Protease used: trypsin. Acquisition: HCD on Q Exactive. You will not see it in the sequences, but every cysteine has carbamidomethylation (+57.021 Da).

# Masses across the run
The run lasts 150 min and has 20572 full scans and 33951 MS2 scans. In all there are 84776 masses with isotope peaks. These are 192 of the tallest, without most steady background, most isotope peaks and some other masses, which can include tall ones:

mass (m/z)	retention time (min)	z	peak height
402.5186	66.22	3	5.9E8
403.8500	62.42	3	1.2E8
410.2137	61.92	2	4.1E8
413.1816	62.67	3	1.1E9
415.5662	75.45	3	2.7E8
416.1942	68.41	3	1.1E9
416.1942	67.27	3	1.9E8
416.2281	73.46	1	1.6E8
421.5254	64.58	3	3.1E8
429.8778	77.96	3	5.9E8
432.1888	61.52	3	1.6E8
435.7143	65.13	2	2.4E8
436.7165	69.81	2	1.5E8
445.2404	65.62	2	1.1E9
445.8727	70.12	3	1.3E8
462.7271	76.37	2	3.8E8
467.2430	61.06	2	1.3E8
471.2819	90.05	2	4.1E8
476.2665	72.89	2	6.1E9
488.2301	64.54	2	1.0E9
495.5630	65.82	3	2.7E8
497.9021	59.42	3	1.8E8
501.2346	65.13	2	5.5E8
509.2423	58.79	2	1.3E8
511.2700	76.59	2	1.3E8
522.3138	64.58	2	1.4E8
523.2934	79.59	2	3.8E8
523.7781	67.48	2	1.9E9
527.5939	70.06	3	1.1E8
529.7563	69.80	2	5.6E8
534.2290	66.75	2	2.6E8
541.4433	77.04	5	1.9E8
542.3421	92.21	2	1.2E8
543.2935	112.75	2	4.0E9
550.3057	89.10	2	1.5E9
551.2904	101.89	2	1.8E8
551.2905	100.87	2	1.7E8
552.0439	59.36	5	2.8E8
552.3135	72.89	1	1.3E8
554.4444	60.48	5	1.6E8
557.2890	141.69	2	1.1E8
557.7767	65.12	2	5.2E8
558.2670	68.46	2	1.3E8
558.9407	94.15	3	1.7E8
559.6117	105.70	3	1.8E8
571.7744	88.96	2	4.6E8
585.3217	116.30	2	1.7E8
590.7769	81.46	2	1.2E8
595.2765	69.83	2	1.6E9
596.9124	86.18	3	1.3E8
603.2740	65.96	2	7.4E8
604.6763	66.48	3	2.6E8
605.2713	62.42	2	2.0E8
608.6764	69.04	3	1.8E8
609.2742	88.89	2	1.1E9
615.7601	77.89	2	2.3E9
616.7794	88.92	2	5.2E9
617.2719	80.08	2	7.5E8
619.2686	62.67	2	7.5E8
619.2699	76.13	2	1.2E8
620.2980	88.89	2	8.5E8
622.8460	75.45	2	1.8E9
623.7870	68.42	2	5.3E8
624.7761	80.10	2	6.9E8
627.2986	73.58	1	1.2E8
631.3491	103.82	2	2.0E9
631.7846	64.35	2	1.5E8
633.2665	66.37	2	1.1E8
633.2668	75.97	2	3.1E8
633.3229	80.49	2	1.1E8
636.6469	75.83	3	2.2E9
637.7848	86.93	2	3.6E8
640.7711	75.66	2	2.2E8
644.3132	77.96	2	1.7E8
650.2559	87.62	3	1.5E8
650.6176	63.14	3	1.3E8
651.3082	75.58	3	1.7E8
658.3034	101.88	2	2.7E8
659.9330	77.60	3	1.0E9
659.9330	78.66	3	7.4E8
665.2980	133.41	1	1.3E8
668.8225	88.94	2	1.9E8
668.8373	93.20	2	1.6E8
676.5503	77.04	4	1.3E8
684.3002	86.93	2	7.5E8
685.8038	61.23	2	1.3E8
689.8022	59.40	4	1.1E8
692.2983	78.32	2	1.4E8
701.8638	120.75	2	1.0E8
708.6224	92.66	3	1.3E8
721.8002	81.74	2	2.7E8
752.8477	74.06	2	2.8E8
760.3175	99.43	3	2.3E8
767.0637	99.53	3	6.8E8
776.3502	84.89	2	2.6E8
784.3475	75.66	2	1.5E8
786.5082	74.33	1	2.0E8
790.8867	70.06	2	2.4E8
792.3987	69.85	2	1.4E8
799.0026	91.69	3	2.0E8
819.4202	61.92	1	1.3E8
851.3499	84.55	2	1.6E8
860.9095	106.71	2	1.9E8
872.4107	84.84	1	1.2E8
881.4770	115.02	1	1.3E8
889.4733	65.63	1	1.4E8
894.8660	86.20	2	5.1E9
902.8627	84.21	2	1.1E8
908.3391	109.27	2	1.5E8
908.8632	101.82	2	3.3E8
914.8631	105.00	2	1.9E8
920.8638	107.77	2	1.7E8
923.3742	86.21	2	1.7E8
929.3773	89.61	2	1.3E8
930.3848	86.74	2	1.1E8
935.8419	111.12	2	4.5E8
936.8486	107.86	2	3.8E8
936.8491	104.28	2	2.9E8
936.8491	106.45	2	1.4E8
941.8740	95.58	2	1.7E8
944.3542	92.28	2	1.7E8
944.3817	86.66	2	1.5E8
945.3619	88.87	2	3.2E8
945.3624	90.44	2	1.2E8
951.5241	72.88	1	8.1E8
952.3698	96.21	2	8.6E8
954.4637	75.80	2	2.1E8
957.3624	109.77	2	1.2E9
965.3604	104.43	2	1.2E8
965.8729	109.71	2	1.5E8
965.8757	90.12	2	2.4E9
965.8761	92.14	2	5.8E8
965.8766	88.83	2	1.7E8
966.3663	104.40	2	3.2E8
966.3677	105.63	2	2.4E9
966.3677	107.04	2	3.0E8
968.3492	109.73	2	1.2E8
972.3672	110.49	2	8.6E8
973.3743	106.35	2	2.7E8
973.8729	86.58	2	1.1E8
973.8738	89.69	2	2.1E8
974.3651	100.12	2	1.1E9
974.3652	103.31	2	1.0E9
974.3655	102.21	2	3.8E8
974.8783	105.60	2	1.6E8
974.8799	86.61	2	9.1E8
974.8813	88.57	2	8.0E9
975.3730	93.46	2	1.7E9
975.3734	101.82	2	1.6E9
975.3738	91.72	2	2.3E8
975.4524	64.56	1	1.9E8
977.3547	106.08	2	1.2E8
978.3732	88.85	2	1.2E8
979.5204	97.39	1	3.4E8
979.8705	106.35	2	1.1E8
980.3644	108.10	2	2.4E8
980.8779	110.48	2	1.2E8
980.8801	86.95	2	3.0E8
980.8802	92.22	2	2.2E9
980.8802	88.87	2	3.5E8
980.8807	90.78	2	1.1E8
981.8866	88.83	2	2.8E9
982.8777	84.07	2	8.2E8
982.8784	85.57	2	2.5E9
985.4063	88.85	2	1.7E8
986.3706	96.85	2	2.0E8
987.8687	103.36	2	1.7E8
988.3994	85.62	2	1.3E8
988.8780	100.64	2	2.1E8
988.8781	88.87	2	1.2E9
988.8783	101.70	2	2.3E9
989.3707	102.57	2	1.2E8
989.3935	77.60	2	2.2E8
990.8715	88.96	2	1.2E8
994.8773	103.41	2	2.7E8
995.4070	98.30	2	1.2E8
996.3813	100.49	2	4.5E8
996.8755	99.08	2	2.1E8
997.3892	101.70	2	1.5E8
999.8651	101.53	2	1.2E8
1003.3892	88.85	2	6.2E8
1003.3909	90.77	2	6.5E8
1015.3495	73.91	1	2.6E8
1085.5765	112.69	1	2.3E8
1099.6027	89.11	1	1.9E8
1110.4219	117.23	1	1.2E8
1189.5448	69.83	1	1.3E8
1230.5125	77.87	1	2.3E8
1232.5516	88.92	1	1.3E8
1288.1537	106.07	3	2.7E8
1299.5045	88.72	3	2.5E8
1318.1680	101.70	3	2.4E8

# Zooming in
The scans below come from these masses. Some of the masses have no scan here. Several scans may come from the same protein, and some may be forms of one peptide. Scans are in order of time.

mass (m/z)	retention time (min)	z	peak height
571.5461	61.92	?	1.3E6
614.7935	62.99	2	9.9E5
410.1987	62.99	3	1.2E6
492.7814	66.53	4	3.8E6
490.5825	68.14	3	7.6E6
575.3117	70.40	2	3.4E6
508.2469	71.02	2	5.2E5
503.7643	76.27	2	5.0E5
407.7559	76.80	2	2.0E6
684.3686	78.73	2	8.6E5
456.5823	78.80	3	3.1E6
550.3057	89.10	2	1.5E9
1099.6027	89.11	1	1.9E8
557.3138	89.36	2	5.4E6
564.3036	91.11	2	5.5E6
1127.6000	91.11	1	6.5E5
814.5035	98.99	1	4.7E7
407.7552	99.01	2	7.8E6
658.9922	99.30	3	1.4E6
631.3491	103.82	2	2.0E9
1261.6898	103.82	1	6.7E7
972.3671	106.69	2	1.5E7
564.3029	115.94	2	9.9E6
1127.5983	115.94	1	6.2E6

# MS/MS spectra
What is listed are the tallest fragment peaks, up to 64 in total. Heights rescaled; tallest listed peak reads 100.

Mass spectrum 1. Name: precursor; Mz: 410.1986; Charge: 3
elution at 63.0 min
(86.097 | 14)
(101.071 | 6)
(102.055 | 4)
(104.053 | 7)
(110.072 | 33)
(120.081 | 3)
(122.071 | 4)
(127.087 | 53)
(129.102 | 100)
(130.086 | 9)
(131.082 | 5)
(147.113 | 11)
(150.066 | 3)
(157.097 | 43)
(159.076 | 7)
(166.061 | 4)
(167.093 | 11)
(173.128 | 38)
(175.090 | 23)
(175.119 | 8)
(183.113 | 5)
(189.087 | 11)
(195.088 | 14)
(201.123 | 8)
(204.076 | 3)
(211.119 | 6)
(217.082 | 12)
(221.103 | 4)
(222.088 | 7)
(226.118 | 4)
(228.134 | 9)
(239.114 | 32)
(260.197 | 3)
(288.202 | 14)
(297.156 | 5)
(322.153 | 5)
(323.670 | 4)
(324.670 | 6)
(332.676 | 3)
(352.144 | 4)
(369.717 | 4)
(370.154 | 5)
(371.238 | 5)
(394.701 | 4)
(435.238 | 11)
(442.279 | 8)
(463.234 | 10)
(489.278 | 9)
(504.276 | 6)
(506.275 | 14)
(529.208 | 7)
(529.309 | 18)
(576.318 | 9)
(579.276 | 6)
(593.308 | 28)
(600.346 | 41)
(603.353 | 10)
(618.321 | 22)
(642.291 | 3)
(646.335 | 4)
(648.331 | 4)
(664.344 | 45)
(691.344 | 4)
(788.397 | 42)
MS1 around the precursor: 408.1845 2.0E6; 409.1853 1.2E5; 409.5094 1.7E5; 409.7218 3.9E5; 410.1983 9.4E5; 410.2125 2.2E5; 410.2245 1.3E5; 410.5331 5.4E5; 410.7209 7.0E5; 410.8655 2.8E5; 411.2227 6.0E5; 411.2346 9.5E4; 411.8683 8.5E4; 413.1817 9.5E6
Proposed peptides:
* AMTHPDGMQIK, probability 95%
Annotated peaks:
  86.10 imm(L/I)
  101.07 imm(Q)
  104.05 imm(M)
  110.07 imm(H)
  129.10 y1-H2O
  130.09 y1-NH3
  147.11 y1
  175.09 a2
  260.20 y2
  352.14 internal MTH-H2O
  370.15 internal MTH
  394.70 y7(2+)
  463.23 y8(2+)
  529.21 internal PDGMQ
  576.32 y5
  579.28 y10(2+)
  642.29 internal PDGMQI
  691.34 y6
  788.40 y7

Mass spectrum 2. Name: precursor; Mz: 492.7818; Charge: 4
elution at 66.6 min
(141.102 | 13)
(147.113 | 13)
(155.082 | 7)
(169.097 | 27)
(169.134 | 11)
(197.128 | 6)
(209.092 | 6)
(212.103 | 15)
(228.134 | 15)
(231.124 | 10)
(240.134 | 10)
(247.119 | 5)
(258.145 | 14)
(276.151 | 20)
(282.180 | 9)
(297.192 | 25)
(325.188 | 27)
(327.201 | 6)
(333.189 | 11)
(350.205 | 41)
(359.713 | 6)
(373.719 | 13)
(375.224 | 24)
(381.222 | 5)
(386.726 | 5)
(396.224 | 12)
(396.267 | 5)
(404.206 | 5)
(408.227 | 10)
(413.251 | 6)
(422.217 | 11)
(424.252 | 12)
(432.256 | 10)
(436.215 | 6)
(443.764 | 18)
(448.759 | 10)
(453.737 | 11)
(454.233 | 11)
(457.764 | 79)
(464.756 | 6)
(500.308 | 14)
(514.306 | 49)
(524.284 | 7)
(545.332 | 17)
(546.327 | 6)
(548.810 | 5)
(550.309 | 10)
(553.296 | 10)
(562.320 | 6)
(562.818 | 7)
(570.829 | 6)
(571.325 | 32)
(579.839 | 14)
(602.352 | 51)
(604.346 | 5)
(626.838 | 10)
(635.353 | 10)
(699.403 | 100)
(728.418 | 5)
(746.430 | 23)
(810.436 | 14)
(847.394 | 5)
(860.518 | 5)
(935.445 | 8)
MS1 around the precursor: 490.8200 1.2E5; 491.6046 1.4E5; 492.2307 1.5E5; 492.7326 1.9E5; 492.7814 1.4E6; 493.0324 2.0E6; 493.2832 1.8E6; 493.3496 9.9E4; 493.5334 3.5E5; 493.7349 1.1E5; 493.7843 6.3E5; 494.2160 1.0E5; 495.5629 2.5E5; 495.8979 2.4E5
Proposed peptides:
* (fo)-KHQKPVPALNQPGGIVEK, probability 75%
* K(fo)HQKPVPALNQPGGIVEK, probability 10%
* none of these, probability 15%
Annotated peaks for the leading candidate:
  141.10 internal PA-CO
  147.11 y1
  155.08 internal PG
  169.10 internal PA
  169.13 internal PV-CO
  197.13 internal PV
  212.10 internal PGG
  228.13 internal LN
  258.15 y2-H2O
  282.18 internal PAL
  325.19 internal PGGI
  327.20 internal GGIV
  350.21 y7(2+)
  373.72 b6(2+)
  375.22 y3
  381.22 b10(3+)
  396.22 internal PALN
  404.21 b3-H2O
  422.22 b3
  424.25 internal PGGIV
  448.76 b8-H2O(2+)
  457.76 b8(2+)
  514.31 b9(2+)
  524.28 internal PALNQ
  545.33 y5
  550.31 b4
  553.30 internal PGGIVE
  562.32 b10-H2O(2+)
  562.82 b10-NH3(2+)
  571.33 b10(2+)
  602.35 y6
  626.84 b11-NH3(2+)
  635.35 b11(2+)
  699.40 y7
  728.42 b6-H2O
  746.43 b6
  810.44 y8-NH3

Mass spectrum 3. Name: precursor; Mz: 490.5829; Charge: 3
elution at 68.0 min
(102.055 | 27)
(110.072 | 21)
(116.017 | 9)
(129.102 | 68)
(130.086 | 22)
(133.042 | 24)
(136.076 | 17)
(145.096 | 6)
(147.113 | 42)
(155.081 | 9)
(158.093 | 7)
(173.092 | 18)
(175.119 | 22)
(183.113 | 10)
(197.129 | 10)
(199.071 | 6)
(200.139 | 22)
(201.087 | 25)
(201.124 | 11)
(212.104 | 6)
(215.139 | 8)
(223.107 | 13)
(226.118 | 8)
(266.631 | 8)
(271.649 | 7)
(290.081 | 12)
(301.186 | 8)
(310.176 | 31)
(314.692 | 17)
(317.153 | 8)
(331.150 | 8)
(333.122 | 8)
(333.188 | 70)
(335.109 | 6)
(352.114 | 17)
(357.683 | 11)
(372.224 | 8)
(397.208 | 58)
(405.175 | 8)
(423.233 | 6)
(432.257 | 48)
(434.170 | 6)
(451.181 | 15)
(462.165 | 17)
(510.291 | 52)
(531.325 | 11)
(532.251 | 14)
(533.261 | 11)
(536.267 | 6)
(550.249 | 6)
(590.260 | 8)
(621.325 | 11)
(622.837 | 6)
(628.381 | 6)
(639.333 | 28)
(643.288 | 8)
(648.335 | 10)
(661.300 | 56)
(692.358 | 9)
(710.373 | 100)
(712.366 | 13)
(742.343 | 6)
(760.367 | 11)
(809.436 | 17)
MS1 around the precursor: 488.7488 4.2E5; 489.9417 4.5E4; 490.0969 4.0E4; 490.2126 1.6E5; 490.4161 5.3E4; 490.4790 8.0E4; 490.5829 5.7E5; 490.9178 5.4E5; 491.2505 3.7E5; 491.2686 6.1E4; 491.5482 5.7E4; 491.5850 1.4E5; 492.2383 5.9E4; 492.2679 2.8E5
Proposed peptides:
* AK(me)SACEVAEISYK, probability 65%
* none of these, probability 35%
Annotated peaks:
  102.06 imm(E)
  129.10 y1-H2O
  130.09 y1-NH3
  133.04 imm(C(cam))
  136.08 imm(Y)
  147.11 y1
  173.09 internal AE-CO
  183.11 internal IS-H2O
  197.13 b2-NH3
  201.09 internal AE
  201.12 internal IS
  266.63 b5(2+)
  290.08 internal CE
  301.19 b3
  310.18 y2
  331.15 b6(2+)
  372.22 b4
  397.21 y3
  510.29 y4
  532.25 b5
  621.33 y5-H2O
  639.33 y5
  643.29 b6-H2O
  661.30 b6
  692.36 y6-H2O
  710.37 y6
  760.37 b7
  809.44 y7

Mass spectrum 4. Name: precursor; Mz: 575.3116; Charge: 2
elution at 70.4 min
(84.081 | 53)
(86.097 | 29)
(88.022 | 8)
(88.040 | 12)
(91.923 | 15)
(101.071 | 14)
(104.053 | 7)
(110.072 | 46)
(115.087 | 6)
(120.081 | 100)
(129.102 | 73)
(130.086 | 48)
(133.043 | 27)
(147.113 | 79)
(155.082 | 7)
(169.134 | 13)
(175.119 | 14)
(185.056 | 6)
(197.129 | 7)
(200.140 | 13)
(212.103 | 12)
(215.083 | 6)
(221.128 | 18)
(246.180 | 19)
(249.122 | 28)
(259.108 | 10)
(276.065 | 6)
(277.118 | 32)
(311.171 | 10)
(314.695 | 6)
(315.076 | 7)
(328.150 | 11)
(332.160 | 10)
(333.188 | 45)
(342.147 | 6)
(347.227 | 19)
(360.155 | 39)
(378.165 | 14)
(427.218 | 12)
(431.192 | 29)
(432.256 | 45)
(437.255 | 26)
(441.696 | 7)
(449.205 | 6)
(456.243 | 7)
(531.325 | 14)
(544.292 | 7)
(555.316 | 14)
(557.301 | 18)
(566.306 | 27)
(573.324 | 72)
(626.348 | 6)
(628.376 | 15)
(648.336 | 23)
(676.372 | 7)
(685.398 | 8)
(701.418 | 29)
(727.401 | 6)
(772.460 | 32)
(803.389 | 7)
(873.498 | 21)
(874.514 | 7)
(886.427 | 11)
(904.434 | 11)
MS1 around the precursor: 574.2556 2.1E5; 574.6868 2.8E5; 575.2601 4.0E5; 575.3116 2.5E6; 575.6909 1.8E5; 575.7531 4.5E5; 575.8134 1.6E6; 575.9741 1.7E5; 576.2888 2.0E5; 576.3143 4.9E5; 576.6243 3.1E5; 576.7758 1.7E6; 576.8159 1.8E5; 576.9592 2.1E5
Proposed peptides:
* (fo)-TFTAKPETVK, probability 85%
* none of these, probability 15%
Annotated peaks:
  84.08 imm(K-NH3)
  120.08 imm(F)
  129.10 y1-H2O
  130.09 y1-NH3
  147.11 y1
  200.14 internal AK
  246.18 y2
  249.12 a2
  259.11 b2-H2O
  277.12 b2
  328.15 internal PET
  347.23 y3
  360.16 b3-H2O
  378.17 b3
  427.22 internal PETV
  431.19 b4-H2O
  437.26 y8(2+)
  449.21 b4
  456.24 internal KPET
  555.32 y5-H2O
  566.31 p-H2O(2+)
  573.32 y5
  701.42 y6
  772.46 y7
  803.39 b7
  873.50 y8
  886.43 b8-H2O
  904.43 b8

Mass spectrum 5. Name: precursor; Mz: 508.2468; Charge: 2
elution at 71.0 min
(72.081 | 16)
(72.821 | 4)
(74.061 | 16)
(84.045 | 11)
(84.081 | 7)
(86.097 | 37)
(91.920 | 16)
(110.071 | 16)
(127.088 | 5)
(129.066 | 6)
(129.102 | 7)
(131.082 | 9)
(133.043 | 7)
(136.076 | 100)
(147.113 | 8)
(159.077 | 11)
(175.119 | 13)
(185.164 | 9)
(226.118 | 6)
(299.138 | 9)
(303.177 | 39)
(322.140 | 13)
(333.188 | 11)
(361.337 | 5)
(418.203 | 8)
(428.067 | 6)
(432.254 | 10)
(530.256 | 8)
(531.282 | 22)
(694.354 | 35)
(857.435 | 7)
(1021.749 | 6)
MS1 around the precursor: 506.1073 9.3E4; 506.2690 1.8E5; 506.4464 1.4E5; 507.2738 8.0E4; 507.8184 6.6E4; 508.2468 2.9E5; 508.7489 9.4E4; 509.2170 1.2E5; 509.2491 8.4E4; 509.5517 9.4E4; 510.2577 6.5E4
Proposed peptides:
* TGYYLDQR, probability 99%
Annotated peaks:
  74.06 a1
  84.05 imm(Q-NH3)
  86.10 imm(L/I)
  131.08 a2
  136.08 imm(Y)
  159.08 b2
  175.12 y1
  303.18 y2
  322.14 b3
  418.20 y3
  531.28 y4
  694.35 y5

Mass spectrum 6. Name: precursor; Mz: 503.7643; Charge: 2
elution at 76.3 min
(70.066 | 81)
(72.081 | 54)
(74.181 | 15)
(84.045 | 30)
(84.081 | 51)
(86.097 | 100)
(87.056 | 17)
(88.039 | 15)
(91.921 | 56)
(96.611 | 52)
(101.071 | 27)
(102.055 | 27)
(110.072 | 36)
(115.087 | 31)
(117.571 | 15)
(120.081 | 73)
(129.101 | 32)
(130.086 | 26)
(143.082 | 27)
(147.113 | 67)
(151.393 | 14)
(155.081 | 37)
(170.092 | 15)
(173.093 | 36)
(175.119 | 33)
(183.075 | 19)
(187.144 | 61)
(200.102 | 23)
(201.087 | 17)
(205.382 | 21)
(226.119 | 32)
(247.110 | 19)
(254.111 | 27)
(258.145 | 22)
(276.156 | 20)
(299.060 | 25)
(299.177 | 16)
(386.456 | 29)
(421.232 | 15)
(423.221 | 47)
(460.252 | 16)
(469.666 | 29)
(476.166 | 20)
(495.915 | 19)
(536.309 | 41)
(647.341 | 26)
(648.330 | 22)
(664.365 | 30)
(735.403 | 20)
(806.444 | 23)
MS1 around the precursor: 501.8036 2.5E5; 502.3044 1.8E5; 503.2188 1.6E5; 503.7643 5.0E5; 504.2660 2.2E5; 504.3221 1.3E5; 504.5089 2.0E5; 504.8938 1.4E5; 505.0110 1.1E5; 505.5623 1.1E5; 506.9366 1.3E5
Proposed peptides:
* EAAAQLFEK, probability 99%
Annotated peaks:
  84.05 imm(E-H2O)
  84.08 imm(K-NH3)
  86.10 imm(L/I)
  101.07 imm(Q)
  102.06 a1
  120.08 imm(F)
  129.10 y1-H2O
  130.09 y1-NH3
  147.11 y1
  173.09 a2
  183.08 b2-H2O
  201.09 b2
  254.11 b3-H2O
  258.15 y2-H2O
  276.16 y2
  423.22 y3
  536.31 y4
  647.34 y5-NH3
  664.37 y5
  735.40 y6
  806.44 y7

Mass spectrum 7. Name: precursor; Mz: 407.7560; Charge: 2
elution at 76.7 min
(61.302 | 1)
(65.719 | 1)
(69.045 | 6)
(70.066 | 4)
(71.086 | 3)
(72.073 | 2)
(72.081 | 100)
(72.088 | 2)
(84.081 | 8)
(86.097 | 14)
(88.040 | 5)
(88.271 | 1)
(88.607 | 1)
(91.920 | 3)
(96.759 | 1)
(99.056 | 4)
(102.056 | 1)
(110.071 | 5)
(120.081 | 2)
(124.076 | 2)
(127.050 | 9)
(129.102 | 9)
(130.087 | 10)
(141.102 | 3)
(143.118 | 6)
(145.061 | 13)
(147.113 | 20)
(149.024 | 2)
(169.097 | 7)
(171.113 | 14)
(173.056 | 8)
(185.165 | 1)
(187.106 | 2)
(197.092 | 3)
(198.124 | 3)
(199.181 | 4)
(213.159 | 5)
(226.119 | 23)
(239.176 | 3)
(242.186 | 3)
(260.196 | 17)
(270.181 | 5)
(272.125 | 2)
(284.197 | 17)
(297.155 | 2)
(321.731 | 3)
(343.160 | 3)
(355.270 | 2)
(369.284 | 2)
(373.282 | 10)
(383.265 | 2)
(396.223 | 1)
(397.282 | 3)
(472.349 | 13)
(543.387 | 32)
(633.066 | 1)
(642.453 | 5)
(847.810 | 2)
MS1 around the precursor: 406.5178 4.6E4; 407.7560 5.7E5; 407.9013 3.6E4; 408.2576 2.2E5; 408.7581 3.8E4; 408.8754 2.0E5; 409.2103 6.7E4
Proposed peptides:
* (fo)-GSVAVLIK, probability 75%
* GS(fo)VAVLIK, probability 10%
* none of these, probability 15%
Annotated peaks for the leading candidate:
  72.08 imm(V)
  84.08 imm(K-NH3)
  86.10 imm(L/I)
  129.10 y1-H2O
  130.09 y1-NH3
  143.12 internal VA-CO
  145.06 a2
  147.11 y1
  169.10 internal SV-H2O
  171.11 internal VA
  173.06 b2
  185.17 internal VL-CO
  187.11 internal SV
  213.16 internal VL
  242.19 y2-H2O
  260.20 y2
  270.18 internal VAV
  272.13 b3
  284.20 internal AVL
  321.73 y6(2+)
  343.16 b4
  355.27 y3-H2O
  373.28 y3
  383.27 internal VAVL
  397.28 internal AVLI
  472.35 y4
  543.39 y5
  642.45 y6

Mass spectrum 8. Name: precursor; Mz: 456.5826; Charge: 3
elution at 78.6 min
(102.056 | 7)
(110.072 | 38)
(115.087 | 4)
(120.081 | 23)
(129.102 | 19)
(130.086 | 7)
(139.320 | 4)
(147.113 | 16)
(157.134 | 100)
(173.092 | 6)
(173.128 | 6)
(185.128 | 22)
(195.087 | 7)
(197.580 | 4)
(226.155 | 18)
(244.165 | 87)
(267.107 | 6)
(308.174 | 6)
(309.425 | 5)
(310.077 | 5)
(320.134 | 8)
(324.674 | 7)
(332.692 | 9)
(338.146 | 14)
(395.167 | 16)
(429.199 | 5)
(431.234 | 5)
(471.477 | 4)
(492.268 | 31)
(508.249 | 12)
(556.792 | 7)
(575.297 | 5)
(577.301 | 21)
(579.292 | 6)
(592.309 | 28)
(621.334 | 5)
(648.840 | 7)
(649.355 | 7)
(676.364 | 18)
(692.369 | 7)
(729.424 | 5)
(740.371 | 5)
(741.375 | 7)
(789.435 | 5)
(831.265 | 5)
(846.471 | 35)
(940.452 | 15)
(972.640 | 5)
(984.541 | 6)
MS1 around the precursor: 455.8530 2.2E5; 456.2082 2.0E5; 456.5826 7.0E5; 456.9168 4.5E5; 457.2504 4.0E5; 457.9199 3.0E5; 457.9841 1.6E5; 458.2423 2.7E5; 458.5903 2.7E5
Proposed peptides: no confident match

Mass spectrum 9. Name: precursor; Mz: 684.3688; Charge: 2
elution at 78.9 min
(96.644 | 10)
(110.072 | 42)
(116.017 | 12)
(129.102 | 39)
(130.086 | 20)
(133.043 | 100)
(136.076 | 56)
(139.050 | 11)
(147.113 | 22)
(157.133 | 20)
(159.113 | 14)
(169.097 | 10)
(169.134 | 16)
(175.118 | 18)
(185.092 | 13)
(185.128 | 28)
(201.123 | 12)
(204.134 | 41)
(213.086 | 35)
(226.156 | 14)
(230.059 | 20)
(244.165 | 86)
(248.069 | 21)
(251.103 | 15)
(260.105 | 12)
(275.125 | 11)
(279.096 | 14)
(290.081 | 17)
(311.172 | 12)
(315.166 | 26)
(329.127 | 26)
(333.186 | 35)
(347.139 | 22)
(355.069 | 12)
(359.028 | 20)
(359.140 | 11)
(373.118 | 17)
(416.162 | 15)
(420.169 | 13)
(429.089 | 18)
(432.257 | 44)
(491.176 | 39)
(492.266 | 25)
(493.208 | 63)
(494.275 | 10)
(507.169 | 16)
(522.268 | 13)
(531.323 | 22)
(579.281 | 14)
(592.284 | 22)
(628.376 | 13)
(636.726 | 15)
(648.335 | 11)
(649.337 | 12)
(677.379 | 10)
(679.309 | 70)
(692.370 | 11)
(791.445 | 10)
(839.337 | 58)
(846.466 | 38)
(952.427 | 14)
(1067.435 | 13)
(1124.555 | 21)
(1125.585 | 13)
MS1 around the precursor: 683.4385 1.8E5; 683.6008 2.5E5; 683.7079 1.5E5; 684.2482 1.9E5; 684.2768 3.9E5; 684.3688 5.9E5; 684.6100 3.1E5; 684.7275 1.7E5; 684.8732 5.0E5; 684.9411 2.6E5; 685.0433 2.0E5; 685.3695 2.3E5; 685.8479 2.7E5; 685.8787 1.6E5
Proposed peptides: none found

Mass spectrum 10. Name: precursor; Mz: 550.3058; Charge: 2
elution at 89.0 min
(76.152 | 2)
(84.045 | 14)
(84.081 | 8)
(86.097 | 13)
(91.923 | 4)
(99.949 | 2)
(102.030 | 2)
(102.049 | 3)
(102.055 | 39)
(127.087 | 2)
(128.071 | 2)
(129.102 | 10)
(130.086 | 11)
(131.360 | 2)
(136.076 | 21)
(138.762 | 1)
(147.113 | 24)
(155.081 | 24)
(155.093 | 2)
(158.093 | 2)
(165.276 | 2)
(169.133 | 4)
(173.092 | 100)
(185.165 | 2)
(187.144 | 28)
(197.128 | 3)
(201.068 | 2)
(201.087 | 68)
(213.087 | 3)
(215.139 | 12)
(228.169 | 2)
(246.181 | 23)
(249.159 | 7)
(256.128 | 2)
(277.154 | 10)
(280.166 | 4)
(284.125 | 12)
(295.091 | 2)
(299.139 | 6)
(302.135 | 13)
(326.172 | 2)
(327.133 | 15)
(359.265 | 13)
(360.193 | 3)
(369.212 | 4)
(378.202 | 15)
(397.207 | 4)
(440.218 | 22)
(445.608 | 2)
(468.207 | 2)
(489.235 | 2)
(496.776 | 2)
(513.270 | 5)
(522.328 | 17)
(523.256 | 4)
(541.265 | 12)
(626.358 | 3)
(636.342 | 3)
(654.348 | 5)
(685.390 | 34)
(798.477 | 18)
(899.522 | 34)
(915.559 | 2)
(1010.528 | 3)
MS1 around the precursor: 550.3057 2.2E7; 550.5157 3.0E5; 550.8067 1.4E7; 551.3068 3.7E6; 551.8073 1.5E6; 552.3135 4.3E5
Proposed peptides:
* AETLYYIVK, probability 99%
Annotated peaks:
  84.05 imm(E-H2O)
  84.08 imm(K-NH3)
  86.10 imm(L/I)
  102.06 imm(E)
  129.10 y1-H2O
  130.09 y1-NH3
  136.08 imm(Y)
  147.11 y1
  173.09 a2
  187.14 internal TL-CO
  197.13 internal TL-H2O
  201.09 b2
  215.14 internal TL
  228.17 y2-H2O
  246.18 y2
  249.16 internal LY-CO
  277.15 internal LY
  284.13 b3-H2O
  299.14 internal YY-CO
  302.14 b3
  327.13 internal YY
  359.27 y3
  360.19 internal TLY-H2O
  378.20 internal TLY
  397.21 b4-H2O
  440.22 internal LYY
  522.33 y4
  541.27 internal TLYY
  685.39 y5
  798.48 y6
  899.52 y7

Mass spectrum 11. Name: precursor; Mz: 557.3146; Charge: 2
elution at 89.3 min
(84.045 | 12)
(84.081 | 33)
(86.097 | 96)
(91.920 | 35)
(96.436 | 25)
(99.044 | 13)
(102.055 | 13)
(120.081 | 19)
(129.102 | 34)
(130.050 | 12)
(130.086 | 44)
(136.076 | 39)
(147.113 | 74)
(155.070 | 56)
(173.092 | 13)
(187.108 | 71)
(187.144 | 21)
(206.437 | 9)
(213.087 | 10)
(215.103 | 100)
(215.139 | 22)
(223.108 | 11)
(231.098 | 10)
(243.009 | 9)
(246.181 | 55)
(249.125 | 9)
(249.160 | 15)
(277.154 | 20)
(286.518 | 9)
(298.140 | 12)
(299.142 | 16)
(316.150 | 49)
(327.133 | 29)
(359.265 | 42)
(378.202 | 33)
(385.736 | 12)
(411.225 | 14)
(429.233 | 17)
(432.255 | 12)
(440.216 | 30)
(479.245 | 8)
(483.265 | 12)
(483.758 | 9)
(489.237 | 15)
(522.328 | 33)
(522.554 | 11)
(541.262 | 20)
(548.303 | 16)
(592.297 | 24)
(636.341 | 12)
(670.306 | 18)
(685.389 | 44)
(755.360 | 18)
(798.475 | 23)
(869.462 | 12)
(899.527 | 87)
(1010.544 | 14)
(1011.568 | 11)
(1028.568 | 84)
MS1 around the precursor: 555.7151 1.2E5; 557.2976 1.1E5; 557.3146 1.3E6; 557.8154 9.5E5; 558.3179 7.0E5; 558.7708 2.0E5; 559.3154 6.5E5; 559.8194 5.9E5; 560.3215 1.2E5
Against scan 10, the neutral mass is about 14.02 Da heavier. Shared peaks include scan 10's y1, y2, y3, y4, y5, y6 and y7. Shifted by that mass: scan 10's b2 to 215.10, b3 to 316.15.
Proposed peptides:
* AE(me)TLYYIVK, probability 75%
* none of these, probability 25%
Annotated peaks:
  84.08 imm(K-NH3)
  86.10 imm(L/I)
  129.10 y1-H2O
  130.09 y1-NH3
  136.08 imm(Y)
  147.11 y1
  187.11 a2
  187.14 internal TL-CO
  215.10 b2
  215.14 internal TL
  246.18 y2
  249.16 internal LY-CO
  277.15 internal LY
  298.14 b3-H2O
  316.15 b3
  327.13 internal YY
  359.27 y3
  378.20 internal TLY
  411.23 b4-H2O
  429.23 b4
  440.22 internal LYY
  522.33 y4
  541.26 internal TLYY
  548.30 p-H2O(2+)
  592.30 b5
  685.39 y5
  755.36 b6
  798.48 y6
  899.53 y7

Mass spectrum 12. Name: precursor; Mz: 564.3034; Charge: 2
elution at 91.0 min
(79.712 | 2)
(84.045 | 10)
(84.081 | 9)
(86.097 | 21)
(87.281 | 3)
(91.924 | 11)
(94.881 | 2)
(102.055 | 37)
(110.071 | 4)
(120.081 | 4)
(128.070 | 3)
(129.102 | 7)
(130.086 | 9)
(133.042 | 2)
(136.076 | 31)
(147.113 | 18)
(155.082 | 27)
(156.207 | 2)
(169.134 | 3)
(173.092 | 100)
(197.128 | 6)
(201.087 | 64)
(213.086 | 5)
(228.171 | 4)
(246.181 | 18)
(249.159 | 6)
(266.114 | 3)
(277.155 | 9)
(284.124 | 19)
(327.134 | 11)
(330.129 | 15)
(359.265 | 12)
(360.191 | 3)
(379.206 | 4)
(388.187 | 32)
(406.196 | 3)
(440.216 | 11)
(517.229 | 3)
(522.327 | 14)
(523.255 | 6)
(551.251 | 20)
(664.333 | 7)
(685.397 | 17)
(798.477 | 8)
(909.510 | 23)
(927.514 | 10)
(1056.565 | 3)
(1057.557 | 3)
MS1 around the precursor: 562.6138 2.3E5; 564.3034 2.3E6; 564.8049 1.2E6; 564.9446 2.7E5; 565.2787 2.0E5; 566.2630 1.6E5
Relative to scan 10, the neutral mass is about 28.00 Da heavier. Recurring here: scan 10's b2, y1, y2, y3, y4, y5 and y6. Moved by the same mass: scan 10's b3 to 330.13, y7 to 927.51.
Proposed peptides:
* AET(fo)LYYIVK, probability 90%
Annotated peaks:
  84.05 imm(E-H2O)
  84.08 imm(K-NH3)
  86.10 imm(L/I)
  102.06 imm(E)
  129.10 y1-H2O
  130.09 y1-NH3
  136.08 imm(Y)
  147.11 y1
  173.09 a2
  201.09 b2
  228.17 y2-H2O
  246.18 y2
  249.16 internal LY-CO
  277.16 internal LY
  327.13 internal YY
  330.13 b3
  359.27 y3
  388.19 internal T(fo)LY-H2O
  406.20 internal T(fo)LY
  440.22 internal LYY
  522.33 y4
  685.40 y5
  798.48 y6
  909.51 y7-H2O
  927.51 y7
  1056.57 y8

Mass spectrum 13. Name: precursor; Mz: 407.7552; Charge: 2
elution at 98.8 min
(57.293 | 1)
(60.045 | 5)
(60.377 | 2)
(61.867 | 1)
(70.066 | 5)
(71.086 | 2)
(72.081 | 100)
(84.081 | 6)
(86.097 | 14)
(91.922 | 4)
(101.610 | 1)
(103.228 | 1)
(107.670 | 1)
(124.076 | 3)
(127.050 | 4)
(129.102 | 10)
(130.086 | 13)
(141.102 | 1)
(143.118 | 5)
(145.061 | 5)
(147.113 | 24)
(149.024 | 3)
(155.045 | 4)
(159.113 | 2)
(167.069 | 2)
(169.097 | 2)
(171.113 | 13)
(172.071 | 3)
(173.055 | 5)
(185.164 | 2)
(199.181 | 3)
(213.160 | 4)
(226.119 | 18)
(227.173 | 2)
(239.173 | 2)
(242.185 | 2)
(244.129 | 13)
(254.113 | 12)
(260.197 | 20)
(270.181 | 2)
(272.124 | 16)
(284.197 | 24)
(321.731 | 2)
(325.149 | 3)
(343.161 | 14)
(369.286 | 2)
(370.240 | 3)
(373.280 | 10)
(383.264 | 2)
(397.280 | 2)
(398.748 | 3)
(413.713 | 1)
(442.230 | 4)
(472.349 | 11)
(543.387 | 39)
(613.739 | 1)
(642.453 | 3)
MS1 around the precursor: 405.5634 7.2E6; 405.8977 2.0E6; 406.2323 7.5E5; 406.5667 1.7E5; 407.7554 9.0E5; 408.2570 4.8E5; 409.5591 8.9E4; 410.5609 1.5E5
Proposed peptides:
* (fo)-GSVAVLIK, probability 85%
* GS(fo)VAVLIK, probability 5%
Annotated peaks for the leading candidate:
  60.05 imm(S)
  72.08 imm(V)
  84.08 imm(K-NH3)
  86.10 imm(L/I)
  129.10 y1-H2O
  130.09 y1-NH3
  143.12 internal VA-CO
  145.06 a2
  147.11 y1
  155.05 b2-H2O
  171.11 internal VA
  173.06 b2
  185.16 internal VL-CO
  199.18 internal LI-CO
  213.16 internal VL
  227.17 internal LI
  242.19 y2-H2O
  244.13 a3
  254.11 b3-H2O
  260.20 y2
  270.18 internal VAV
  272.12 b3
  284.20 internal AVL
  321.73 y6(2+)
  325.15 b4-H2O
  343.16 b4
  373.28 y3
  383.26 internal VAVL
  397.28 internal AVLI
  398.75 p-H2O(2+)
  442.23 b5
  472.35 y4
  543.39 y5
  642.45 y6

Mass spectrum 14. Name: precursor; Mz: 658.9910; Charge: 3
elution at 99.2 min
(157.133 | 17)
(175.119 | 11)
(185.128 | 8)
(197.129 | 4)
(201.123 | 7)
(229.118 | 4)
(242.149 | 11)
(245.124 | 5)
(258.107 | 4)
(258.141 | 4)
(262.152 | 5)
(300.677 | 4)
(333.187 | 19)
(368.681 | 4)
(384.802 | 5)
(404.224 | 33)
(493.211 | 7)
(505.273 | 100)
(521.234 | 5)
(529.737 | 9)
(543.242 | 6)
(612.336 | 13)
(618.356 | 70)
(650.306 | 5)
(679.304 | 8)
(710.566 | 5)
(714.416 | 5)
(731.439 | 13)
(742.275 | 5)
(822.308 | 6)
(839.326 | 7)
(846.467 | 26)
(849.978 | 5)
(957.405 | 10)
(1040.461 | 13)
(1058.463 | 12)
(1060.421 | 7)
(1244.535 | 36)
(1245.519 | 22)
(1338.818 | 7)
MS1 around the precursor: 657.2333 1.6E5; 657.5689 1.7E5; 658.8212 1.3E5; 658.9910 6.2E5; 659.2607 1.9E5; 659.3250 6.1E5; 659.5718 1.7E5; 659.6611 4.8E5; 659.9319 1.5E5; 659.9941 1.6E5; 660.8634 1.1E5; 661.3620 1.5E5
Proposed peptides:
* AIGEAK(fo)DEDTADILTAASR, probability 40%
* AIGEAKDEDT(fo)ADILTAASR, probability 20%
* (fo)-AIGEAKDEDTADILTAASR, probability 20%
* none of these, probability 20%
Annotated peaks for the leading candidate:
  157.13 a2
  175.12 y1
  185.13 b2
  201.12 internal DI-CO
  229.12 internal DI
  242.15 b3
  245.12 y2-NH3
  258.11 internal GEA
  262.15 y2
  300.68 y6-H2O(2+)
  333.19 y3
  404.22 y4
  505.27 y5
  529.74 b10(2+)
  618.36 y6
  679.30 b13(2+)
  714.42 y7-NH3
  731.44 y7
  846.47 y8
  957.41 b9
  1058.46 b10
  1244.54 b12

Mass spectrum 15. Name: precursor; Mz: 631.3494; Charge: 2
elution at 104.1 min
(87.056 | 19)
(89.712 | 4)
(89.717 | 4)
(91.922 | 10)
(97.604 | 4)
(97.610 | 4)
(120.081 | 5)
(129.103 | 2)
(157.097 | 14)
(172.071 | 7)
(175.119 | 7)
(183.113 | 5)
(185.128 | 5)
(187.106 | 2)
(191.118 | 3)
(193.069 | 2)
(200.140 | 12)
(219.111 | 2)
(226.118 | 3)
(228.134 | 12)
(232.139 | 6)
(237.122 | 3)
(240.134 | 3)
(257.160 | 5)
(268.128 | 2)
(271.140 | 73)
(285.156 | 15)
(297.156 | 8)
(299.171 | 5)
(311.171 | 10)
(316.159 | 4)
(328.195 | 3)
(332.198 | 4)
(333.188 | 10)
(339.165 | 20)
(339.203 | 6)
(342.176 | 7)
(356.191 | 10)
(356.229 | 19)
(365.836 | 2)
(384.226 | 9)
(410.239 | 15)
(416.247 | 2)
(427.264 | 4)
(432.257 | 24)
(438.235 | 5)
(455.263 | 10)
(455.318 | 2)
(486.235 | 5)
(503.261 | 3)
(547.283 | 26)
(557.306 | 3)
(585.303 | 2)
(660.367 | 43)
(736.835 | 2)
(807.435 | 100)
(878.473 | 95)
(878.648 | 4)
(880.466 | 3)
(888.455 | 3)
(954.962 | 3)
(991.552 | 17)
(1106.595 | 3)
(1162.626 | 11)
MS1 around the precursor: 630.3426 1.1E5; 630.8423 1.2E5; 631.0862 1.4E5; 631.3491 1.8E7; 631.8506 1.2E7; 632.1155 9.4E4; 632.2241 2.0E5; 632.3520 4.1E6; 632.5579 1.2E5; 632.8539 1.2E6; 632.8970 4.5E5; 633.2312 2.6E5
Proposed peptides:
* VGNLAFLDVTGR, probability 99%
Annotated peaks:
  87.06 imm(N)
  120.08 imm(F)
  129.10 a2
  157.10 b2
  172.07 internal GN
  175.12 y1
  185.13 internal LA
  191.12 internal AF-CO
  200.14 internal NL-CO
  219.11 internal AF
  228.13 internal NL
  232.14 y2
  271.14 b3
  285.16 internal GNL
  299.17 internal NLA
  316.16 y3-NH3
  332.20 internal LAF
  333.19 y3
  356.19 internal GNLA
  356.23 a4
  384.23 b4
  427.26 a5
  432.26 y4
  438.24 b5-NH3
  455.26 b5
  547.28 y5
  585.30 b6-NH3
  660.37 y6
  807.44 y7
  878.47 y8
  991.55 y9
  1162.63 y11

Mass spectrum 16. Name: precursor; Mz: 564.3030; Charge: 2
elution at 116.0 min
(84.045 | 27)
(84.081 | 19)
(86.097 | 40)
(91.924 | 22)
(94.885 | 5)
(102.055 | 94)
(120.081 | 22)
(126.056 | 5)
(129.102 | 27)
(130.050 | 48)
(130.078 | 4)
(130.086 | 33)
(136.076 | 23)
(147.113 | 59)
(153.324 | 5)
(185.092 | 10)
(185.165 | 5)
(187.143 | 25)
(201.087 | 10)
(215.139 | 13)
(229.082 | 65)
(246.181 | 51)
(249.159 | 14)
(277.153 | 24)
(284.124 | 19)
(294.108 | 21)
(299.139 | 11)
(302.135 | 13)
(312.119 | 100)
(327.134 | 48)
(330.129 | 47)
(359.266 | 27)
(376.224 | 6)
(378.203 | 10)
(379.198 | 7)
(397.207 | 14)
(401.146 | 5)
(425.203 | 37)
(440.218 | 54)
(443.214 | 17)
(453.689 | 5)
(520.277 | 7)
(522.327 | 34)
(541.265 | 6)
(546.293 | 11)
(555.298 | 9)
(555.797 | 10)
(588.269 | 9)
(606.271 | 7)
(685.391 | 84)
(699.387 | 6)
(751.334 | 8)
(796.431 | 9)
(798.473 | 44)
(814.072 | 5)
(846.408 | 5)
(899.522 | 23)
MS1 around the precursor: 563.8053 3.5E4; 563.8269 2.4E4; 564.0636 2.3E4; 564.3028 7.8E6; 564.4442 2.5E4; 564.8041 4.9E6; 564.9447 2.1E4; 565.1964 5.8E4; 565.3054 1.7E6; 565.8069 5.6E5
The same precursor as scan 12, but 25 min later. A modification may sit on another residue here, which would move the fragments between the two sites. Recurring here: that scan's b3, y1, y2, y3, y4, y5 and y6.
Proposed peptides:
* (fo)-AETLYYIVK, probability 90%
Annotated peaks:
  84.05 imm(E-H2O)
  84.08 imm(K-NH3)
  86.10 imm(L/I)
  102.06 imm(E)
  129.10 y1-H2O
  130.09 y1-NH3
  136.08 imm(Y)
  147.11 y1
  187.14 internal TL-CO
  201.09 a2
  215.14 internal TL
  229.08 b2
  246.18 y2
  249.16 internal LY-CO
  277.15 internal LY
  299.14 internal YY-CO
  302.14 a3
  312.12 b3-H2O
  327.13 internal YY
  330.13 b3
  359.27 y3
  376.22 internal YIV
  378.20 internal TLY
  425.20 b4-H2O
  440.22 internal LYY
  443.21 b4
  522.33 y4
  541.27 internal TLYY
  555.30 p-H2O(2+)
  555.80 p-H2O(2+)+i
  588.27 b5-H2O
  606.27 b5
  685.39 y5
  751.33 b6-H2O
  798.47 y6
  899.52 y7

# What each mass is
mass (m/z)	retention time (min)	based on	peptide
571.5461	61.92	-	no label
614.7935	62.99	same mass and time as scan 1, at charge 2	AMTHPDGMQIK
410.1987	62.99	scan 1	AMTHPDGMQIK
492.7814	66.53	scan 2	(fo)-KHQKPVPALNQPGGIVEK (site uncertain)
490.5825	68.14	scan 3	AK(me)SACEVAEISYK (uncertain)
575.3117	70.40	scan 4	(fo)-TFTAKPETVK
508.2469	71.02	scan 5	TGYYLDQR
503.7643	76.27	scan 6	EAAAQLFEK
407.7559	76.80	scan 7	(fo)-GSVAVLIK (site uncertain)
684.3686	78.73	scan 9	no label
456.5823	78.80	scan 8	no label
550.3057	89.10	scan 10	AETLYYIVK
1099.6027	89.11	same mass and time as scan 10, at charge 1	AETLYYIVK
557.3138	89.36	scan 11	AE(me)TLYYIVK (uncertain)
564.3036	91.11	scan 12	AET(fo)LYYIVK
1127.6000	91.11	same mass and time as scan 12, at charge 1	AET(fo)LYYIVK
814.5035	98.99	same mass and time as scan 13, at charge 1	(fo)-GSVAVLIK (site uncertain)
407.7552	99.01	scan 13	(fo)-GSVAVLIK (site uncertain)
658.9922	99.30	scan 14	AIGEAK(fo)DEDTADILTAASR (only a guess)
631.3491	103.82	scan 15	VGNLAFLDVTGR
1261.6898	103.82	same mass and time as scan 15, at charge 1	VGNLAFLDVTGR
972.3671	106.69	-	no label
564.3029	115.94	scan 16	(fo)-AETLYYIVK
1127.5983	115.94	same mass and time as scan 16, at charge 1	(fo)-AETLYYIVK